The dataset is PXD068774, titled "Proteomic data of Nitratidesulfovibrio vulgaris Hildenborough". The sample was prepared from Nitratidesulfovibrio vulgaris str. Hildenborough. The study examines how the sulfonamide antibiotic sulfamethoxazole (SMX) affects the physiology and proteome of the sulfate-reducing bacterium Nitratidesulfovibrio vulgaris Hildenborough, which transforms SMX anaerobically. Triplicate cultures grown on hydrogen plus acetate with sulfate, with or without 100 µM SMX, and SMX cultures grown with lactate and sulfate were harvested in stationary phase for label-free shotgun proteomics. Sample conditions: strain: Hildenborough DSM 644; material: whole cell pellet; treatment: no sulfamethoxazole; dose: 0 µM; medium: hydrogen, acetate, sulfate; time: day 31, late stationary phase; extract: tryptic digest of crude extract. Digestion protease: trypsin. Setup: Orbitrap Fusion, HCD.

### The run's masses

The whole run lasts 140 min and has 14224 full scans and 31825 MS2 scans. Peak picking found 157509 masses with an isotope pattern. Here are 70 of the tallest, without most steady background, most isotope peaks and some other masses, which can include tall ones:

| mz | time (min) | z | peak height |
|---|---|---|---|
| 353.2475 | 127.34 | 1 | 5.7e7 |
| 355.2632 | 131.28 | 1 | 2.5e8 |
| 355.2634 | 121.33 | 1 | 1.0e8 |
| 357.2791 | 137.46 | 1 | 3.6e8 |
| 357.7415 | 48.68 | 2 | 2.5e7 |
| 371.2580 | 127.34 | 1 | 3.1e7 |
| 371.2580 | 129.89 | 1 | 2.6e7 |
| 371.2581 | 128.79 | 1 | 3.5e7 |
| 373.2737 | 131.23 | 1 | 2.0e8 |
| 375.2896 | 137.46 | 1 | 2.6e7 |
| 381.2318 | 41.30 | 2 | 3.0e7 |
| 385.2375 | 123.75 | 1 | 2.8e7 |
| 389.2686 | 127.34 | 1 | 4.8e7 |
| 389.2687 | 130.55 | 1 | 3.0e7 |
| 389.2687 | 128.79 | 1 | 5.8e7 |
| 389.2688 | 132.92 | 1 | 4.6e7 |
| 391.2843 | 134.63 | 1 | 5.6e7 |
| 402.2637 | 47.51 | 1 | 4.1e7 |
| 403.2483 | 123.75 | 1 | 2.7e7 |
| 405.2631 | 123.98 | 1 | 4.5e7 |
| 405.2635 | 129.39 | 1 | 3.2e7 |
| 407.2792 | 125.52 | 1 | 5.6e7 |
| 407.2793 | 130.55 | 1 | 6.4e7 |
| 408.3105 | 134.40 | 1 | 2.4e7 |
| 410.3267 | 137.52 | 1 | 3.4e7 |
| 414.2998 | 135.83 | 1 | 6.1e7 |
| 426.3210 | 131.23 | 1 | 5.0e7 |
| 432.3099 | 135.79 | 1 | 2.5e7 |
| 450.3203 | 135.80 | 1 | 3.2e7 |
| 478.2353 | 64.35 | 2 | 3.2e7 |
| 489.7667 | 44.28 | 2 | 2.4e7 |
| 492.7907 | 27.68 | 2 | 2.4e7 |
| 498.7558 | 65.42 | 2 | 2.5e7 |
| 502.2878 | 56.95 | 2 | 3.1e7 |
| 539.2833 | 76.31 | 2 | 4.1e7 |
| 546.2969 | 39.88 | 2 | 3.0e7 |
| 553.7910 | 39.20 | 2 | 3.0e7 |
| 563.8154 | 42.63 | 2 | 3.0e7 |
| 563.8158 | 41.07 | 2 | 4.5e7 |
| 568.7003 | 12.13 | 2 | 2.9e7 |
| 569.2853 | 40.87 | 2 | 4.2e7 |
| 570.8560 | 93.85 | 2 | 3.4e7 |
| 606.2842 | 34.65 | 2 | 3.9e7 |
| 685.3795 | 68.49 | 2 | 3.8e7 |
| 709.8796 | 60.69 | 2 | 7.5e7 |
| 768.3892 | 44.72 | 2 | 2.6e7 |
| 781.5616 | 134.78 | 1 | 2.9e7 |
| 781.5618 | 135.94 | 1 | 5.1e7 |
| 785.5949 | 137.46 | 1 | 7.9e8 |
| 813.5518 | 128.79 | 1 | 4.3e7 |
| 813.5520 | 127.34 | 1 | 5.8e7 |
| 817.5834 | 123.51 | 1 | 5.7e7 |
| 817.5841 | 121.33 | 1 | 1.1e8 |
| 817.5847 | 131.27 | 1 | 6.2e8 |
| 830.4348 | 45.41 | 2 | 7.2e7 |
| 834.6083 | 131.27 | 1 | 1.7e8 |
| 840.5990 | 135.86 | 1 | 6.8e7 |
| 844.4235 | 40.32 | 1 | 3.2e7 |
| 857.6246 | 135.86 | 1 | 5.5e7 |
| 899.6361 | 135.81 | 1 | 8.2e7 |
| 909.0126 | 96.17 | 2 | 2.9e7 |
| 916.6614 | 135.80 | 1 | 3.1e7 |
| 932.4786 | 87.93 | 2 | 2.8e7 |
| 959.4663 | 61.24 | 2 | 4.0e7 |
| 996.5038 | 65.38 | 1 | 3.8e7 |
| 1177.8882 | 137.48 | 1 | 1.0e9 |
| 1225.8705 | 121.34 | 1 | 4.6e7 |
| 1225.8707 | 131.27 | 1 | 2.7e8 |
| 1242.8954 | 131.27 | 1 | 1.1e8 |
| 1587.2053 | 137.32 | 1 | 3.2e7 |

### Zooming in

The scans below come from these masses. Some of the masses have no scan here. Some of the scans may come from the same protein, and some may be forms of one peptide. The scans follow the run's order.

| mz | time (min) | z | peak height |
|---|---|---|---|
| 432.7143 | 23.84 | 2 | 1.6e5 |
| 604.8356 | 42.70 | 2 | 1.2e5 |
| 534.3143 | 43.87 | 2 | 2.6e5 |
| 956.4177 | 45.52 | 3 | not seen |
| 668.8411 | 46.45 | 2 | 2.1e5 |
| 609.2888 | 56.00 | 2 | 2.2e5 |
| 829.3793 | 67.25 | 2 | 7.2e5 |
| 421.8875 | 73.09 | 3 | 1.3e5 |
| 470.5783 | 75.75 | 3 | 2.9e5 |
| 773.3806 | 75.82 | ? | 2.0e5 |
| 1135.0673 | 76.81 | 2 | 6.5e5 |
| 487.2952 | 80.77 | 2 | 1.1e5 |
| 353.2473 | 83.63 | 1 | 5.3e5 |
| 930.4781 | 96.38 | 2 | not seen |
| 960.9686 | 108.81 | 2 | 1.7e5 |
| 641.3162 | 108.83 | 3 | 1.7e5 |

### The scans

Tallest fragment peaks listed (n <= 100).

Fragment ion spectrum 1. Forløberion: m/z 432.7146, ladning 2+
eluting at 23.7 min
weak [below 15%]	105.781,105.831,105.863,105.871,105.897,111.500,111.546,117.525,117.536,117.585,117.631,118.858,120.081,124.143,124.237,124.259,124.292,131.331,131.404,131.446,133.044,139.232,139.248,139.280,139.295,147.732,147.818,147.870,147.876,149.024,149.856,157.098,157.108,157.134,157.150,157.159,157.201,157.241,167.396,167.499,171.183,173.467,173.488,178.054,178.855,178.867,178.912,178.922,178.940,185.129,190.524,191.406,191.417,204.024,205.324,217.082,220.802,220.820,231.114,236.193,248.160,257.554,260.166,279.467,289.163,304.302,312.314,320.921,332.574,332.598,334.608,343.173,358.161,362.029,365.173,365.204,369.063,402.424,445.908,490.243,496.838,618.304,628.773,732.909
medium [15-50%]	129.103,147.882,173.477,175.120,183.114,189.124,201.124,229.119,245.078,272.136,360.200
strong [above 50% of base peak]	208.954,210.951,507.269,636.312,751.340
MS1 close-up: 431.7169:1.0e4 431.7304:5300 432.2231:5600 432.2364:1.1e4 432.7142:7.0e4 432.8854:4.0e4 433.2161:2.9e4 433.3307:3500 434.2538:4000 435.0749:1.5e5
Leading candidate: LDEFANR (99%)
Fragment matches:
  175.120 y1
  289.163 y2
  360.200 y3
  507.269 y4
  636.312 y5
  751.340 y6
  229.119 b2
  358.161 b3
  157.108 y1-H2O
  272.136 y2-NH3
  343.173 y3-NH3
  490.243 y4-NH3
  618.304 y5-H2O
  201.124 a2
  120.081 Imm-F

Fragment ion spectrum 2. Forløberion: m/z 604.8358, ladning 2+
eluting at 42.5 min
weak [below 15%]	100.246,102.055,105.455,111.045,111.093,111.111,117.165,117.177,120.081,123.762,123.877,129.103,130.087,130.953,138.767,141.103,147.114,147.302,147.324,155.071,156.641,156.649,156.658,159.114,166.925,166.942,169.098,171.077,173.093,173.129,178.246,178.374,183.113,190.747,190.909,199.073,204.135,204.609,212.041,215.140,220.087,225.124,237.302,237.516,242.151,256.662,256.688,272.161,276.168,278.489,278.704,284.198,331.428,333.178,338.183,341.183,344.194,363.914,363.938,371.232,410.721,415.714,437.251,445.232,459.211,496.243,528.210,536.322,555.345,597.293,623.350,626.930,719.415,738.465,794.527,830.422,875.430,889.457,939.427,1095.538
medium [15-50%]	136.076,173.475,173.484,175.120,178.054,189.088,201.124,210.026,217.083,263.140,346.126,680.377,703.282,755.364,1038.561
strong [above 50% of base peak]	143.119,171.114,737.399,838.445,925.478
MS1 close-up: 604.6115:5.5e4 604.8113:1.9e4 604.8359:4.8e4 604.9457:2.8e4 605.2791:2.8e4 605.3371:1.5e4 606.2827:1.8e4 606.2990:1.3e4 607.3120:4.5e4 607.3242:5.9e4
Leading candidate: AVLSTGGSVVYR (99%)
Fragment matches:
  175.120 y1
  338.183 y2
  437.251 y3
  536.322 y4
  623.350 y5
  680.377 y6
  737.399 y7
  838.445 y8
  925.478 y9
  1038.561 y10
  171.114 b2
  284.198 b3
  371.232 b4
  410.721 y8-H2O^2+
  143.119 a2
  171.077 internal-ST-H2O
  173.129 internal-LS-CO
  183.113 internal-LS-H2O
  189.088 internal-ST
  201.124 internal-LS
  263.140 internal-VY
  136.076 Imm-Y
Likely also present: SEELEDPASVSATYEGK (3+), giving y1 147.114, y2 204.135, b2 217.083, y3 333.178, b3 346.126, b4 459.211, y4 496.243, y5 597.293, b6 703.282, y7 755.364

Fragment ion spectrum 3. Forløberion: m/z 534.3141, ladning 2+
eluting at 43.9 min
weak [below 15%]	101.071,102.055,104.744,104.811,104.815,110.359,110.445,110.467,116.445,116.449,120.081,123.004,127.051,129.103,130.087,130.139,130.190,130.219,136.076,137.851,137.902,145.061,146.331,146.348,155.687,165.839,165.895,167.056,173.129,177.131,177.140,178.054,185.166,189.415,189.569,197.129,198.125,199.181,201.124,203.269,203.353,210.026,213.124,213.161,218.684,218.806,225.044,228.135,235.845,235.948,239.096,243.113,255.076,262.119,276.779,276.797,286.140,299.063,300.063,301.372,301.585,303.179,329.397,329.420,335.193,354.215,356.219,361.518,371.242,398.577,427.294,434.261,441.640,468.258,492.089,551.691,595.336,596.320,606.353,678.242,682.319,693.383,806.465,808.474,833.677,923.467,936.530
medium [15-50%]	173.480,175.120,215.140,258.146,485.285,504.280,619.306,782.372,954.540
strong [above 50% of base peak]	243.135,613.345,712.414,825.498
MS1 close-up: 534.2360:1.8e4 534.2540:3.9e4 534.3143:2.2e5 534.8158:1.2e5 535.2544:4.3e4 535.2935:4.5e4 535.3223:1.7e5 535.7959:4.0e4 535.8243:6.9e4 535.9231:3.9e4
Leading candidate: IELVQNPVR (99%)
Fragment matches:
  175.120 y1
  371.242 y3
  485.285 y4
  613.345 y5
  712.414 y6
  825.498 y7
  954.540 y8
  243.135 b2
  356.219 b3
  354.215 y3-NH3
  468.258 y4-NH3
  596.320 y5-NH3
  808.474 y7-NH3
  936.530 y8-H2O
  215.140 a2
  185.166 internal-LV-CO
  197.129 internal-PV
  213.161 internal-LV
  228.135 internal-VQ
  101.071 Imm-Q
  102.055 Imm-E
Likely also present: FNISTAVTSK (2+), giving b2 262.119, y3 335.193, y4 434.261, y6 606.353, y7 693.383, y8 806.465

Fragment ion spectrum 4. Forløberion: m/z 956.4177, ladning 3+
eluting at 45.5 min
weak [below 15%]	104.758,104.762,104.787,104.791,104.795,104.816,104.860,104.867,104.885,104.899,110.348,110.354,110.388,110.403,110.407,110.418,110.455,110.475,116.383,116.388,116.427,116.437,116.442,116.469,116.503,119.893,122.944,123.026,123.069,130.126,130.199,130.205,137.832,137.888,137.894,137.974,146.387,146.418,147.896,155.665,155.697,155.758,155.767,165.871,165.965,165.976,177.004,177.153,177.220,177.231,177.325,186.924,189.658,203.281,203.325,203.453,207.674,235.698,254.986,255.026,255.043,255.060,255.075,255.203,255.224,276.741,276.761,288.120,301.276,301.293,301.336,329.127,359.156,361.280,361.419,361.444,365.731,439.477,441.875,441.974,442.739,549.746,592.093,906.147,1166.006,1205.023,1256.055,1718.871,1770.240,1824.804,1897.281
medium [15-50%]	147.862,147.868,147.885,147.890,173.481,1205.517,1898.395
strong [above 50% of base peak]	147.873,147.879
Leading candidate: no peptide assigned

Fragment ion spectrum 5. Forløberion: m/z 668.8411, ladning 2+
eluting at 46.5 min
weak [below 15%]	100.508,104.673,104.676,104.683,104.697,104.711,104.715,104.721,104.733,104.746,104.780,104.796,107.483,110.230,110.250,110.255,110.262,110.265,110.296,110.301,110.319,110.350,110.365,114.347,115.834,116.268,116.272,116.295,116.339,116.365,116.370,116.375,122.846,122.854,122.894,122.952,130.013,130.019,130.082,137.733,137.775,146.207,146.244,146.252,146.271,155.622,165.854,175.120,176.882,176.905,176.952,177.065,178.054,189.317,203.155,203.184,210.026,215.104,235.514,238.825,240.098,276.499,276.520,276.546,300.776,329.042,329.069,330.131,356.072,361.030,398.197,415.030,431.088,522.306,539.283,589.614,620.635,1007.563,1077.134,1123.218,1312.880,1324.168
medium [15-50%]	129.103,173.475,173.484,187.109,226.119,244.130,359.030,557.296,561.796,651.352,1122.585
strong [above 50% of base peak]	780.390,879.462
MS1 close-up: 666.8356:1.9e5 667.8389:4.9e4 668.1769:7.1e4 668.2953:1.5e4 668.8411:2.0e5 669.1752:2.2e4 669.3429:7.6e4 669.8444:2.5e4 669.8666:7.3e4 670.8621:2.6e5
Leading candidate: DVDKVEEIYAR (99%)
Fragment matches:
  175.120 y1
  522.306 y4
  651.352 y5
  780.390 y6
  879.462 y7
  1007.563 y8
  1122.585 y9
  561.796 y9^2+
  215.104 b2
  330.131 b3
  557.296 b5
  539.283 b5-H2O
  187.109 a2

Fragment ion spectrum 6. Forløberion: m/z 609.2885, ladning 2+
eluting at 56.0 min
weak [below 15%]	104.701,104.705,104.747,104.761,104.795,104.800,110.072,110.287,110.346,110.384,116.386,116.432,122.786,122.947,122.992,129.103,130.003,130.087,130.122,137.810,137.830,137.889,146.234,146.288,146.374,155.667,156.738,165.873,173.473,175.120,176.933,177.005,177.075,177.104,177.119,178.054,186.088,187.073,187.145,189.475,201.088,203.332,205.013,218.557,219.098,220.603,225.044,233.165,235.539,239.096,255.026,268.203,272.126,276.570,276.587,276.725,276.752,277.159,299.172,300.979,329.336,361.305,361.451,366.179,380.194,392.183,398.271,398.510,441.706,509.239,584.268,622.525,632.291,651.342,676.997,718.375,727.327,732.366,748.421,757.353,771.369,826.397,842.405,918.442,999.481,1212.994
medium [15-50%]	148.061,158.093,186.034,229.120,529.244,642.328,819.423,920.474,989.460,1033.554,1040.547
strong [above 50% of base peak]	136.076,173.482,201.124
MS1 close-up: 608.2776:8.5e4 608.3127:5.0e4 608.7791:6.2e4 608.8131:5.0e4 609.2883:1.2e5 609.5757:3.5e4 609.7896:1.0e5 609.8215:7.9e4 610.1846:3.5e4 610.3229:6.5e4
Leading candidate: DLYVEHIEAE (99%)
Fragment matches:
  148.061 y1
  219.098 y2
  727.327 y6
  826.397 y7
  989.460 y8
  229.120 b2
  392.183 b3
  757.353 b6
  999.481 b8
  201.088 y2-H2O
  201.124 a2
  366.179 internal-VEH
  380.194 internal-EHI
  509.239 internal-EHIE
  529.244 internal-YVEH
  110.072 Imm-H
  136.076 Imm-Y
Likely also present: NALTTAETELR (2+), giving y1 175.120, b2 186.088, b3 299.172, y6 718.375, y7 819.423, y8 920.474, y9 1033.554

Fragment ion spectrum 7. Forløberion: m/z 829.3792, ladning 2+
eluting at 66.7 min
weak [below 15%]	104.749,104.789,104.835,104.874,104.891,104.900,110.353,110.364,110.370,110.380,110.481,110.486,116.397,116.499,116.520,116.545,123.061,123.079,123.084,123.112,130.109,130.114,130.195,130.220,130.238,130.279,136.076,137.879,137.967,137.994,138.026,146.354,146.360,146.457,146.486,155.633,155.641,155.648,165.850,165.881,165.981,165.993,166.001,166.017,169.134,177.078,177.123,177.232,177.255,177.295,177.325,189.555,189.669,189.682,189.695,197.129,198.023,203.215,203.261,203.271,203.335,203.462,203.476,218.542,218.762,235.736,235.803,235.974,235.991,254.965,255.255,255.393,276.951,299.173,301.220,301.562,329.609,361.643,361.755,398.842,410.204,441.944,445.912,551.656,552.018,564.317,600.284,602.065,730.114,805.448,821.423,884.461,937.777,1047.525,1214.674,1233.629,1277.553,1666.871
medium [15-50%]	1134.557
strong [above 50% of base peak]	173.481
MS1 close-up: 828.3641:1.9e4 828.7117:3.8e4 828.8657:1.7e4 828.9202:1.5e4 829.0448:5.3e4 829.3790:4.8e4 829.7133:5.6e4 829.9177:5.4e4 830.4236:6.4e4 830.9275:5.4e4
Leading candidate: YGQHGSGSRQSSGHGR (60%)
Fragment matches:
  600.284 y6
  884.461 y8
  136.076 Imm-Y

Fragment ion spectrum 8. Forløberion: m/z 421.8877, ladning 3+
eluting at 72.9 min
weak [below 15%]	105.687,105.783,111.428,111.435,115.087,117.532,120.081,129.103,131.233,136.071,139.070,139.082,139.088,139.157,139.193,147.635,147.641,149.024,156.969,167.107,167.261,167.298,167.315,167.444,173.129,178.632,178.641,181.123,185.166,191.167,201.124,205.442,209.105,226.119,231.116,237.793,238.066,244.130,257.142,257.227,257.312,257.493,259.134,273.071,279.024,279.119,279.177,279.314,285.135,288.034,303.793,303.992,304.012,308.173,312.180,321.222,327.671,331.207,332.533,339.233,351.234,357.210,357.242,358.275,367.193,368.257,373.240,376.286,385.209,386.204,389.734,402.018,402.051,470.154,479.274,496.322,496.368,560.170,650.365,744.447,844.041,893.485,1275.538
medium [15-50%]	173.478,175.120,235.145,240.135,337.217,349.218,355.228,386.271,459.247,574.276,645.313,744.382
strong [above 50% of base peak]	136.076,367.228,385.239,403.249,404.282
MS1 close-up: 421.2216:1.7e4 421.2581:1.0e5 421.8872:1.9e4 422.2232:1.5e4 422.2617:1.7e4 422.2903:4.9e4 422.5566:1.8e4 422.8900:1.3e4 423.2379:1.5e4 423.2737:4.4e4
Leading candidate: YVGSLVADFHR (99%)
Fragment matches:
  175.120 y1
  312.180 y2
  459.247 y3
  574.276 y4
  645.313 y5
  744.382 y6
  235.145 a2
  226.119 internal-VGS-H2O
  244.130 internal-VGS
  120.081 Imm-F
  136.076 Imm-Y

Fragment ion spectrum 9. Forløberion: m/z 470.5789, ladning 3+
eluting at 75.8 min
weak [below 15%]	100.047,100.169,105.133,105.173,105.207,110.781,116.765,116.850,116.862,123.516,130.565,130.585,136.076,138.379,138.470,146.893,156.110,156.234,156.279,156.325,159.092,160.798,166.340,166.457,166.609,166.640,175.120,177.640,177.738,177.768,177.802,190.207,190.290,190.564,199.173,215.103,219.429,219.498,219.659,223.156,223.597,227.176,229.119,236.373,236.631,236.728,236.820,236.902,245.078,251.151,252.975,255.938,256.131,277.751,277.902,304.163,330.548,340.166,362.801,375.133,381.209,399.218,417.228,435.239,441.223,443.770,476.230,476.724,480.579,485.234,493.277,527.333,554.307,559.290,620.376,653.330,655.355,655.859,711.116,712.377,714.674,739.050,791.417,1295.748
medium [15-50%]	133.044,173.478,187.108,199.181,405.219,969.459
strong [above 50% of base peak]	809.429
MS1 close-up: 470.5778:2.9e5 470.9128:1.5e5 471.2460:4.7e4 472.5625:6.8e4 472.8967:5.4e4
Leading candidate: ILDVC(+57.02)PGTLHER (99%)
Fragment matches:
  175.120 y1
  304.163 y2
  441.223 y3
  554.307 y4
  655.355 y5
  712.377 y6
  809.429 y7
  405.219 y7^2+
  969.459 y8
  485.234 y8^2+
  227.176 b2
  791.417 y7-H2O
  476.230 y8-H2O^2+
  476.724 y8-NH3^2+
  199.181 a2
  187.108 internal-DV-CO
  215.103 internal-DV
  223.156 internal-LH-CO
  229.119 internal-LD
  251.151 internal-LH
  256.131 internal-PGT
  375.133 internal-DVC(+57.02)
  133.044 Imm-C(cam)

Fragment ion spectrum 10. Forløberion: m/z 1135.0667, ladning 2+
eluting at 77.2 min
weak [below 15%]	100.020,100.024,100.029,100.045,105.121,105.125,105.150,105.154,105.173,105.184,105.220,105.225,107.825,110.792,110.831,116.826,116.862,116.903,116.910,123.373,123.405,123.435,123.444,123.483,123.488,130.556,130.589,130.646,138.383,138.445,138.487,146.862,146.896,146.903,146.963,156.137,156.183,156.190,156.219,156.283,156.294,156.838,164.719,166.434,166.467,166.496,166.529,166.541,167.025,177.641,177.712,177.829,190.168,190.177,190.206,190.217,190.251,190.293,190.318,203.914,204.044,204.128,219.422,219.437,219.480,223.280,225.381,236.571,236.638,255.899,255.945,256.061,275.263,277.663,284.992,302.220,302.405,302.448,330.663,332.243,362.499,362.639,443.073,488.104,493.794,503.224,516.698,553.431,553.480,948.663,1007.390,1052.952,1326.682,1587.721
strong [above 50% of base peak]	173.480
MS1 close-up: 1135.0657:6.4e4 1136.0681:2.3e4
Leading candidate: not identified

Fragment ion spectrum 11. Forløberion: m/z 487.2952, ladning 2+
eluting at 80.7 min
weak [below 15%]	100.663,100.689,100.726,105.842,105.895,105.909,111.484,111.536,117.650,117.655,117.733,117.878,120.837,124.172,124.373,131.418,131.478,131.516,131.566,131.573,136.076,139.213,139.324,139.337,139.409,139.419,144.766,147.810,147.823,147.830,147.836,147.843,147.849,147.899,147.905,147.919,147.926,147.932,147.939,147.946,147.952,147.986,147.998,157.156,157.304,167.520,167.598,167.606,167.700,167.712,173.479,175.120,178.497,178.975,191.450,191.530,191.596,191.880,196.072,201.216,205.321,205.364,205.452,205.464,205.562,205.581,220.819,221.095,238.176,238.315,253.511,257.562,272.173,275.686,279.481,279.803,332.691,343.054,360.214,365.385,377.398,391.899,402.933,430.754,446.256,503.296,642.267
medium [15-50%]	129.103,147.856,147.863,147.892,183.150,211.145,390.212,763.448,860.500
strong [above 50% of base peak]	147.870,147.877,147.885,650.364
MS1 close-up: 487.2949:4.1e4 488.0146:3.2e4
Leading candidate: IPLFIGSAR (99%)
Fragment matches:
  175.120 y1
  390.212 y4
  503.296 y5
  650.364 y6
  763.448 y7
  860.500 y8
  430.754 y8^2+
  211.145 b2
  183.150 a2

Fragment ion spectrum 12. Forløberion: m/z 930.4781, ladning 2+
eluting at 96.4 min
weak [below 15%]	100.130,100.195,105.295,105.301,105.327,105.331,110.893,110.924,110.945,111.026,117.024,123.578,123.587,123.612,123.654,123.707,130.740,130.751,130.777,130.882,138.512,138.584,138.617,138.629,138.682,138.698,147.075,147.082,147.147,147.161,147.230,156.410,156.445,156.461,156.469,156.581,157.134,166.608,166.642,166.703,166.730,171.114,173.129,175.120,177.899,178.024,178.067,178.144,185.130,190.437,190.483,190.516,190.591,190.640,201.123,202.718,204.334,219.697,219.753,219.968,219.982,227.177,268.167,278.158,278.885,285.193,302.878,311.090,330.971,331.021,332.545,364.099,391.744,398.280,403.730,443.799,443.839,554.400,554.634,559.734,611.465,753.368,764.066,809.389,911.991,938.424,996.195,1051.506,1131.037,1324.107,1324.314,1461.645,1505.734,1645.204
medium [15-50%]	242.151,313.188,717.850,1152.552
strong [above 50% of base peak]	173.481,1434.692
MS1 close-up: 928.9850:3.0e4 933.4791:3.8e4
Leading candidate: GLAIAPGQTIEDLYNER (99%)
Fragment matches:
  175.120 y1
  809.389 y6
  938.424 y7
  1051.506 y8
  1152.552 y9
  1434.692 y12
  717.850 y12^2+
  1505.734 y13
  753.368 y13^2+
  171.114 b2
  242.151 b3

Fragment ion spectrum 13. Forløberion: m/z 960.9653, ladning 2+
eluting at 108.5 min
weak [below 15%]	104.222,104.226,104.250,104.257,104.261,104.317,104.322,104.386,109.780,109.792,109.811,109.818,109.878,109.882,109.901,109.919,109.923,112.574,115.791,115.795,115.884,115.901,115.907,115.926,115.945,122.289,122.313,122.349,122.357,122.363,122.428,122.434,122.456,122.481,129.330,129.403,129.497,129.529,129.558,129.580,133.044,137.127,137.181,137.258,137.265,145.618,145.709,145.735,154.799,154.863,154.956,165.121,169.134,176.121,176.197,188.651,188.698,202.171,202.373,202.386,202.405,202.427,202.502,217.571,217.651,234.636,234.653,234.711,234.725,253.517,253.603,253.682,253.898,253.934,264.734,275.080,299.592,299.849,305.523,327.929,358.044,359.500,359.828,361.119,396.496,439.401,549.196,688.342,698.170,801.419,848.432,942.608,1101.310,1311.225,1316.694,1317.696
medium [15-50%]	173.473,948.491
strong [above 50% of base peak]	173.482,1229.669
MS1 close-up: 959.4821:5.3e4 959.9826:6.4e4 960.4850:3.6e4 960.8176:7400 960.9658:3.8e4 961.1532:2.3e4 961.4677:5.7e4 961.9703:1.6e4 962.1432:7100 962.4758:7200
Leading candidate: LMC(+57.02)EASPLAFLAEQAGGR (80%)
Fragment matches:
  688.342 y7
  801.419 y8
  948.491 y9
  1229.669 y12
  1316.694 y13
  133.044 Imm-C(cam)
  1317.696 y13 M+1

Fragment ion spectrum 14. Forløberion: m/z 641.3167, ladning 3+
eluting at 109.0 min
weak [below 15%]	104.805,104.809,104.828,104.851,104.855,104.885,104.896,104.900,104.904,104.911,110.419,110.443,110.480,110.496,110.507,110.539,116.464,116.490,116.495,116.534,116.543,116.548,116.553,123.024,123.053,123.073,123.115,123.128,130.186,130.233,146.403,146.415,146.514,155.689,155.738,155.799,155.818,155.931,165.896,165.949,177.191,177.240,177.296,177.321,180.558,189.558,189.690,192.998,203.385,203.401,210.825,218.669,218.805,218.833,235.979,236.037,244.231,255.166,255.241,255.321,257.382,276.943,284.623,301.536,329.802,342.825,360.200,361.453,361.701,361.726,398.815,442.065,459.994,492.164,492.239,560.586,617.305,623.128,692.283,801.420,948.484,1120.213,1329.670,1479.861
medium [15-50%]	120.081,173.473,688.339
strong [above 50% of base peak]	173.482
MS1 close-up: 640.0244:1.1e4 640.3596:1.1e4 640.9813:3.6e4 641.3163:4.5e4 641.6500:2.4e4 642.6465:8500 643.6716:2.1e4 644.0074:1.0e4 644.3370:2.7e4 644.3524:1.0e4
Leading candidate: LMC(+57.02)EASPLAFLAEQAGGR via the M+1 peak (80%)
Fragment matches:
  360.200 y4
  617.305 y6
  688.339 y7
  801.420 y8
  948.484 y9
  692.283 b6
  120.081 Imm-F

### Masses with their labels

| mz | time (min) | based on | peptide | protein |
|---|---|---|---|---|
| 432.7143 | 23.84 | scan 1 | LDEFANR | fbp |
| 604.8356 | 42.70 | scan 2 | AVLSTGGSVVYR | aroK-2 |
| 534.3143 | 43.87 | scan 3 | IELVQNPVR | hypA1 |
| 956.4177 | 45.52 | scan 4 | unknown | - |
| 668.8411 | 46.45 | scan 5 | DVDKVEEIYAR | fbp |
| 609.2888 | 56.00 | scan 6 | DLYVEHIEAE | hypA1 |
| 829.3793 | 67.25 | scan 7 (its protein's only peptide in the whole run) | YGQHGSGSRQSSGHGR (uncertain) | HRNR of Homo sapiens, a contaminant, if the peptide is right (rests on one peptide) |
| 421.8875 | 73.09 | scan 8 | YVGSLVADFHR | fbp |
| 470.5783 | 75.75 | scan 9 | ILDVC(+57.02)PGTLHER | fbp |
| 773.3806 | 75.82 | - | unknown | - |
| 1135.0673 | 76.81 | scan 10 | unknown | - |
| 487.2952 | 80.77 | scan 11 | IPLFIGSAR | fbp |
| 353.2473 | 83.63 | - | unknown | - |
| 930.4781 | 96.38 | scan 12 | GLAIAPGQTIEDLYNER | aroK-2 |
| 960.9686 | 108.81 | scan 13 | LMC(+57.02)EASPLAFLAEQAGGR (uncertain) | fbp, if the peptide is right |
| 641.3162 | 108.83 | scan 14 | LMC(+57.02)EASPLAFLAEQAGGR via the M+1 peak (uncertain) | fbp, if the peptide is right |

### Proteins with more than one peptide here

- Scans 1, 5, 8, 9 and 11: 5 peptides of Fructose-1,6-bisphosphatase class 1 (fbp, Q72AZ9). These scans cover residues 67-73, 242-252 and 303-334 of its 337 residues. Scans 13 and 14 may belong here too.
- Scans 2 and 12: 2 peptides of Shikimate kinase (aroK-2, Q728T1). These scans cover residues 84-95 and 129-145 of its 180 residues.
- Scans 3 and 6: 2 peptides of Hydrogenase maturation factor HypA 1 (hypA1, Q729M2). These scans cover residues 62-70 and 108-117 of its 117 residues.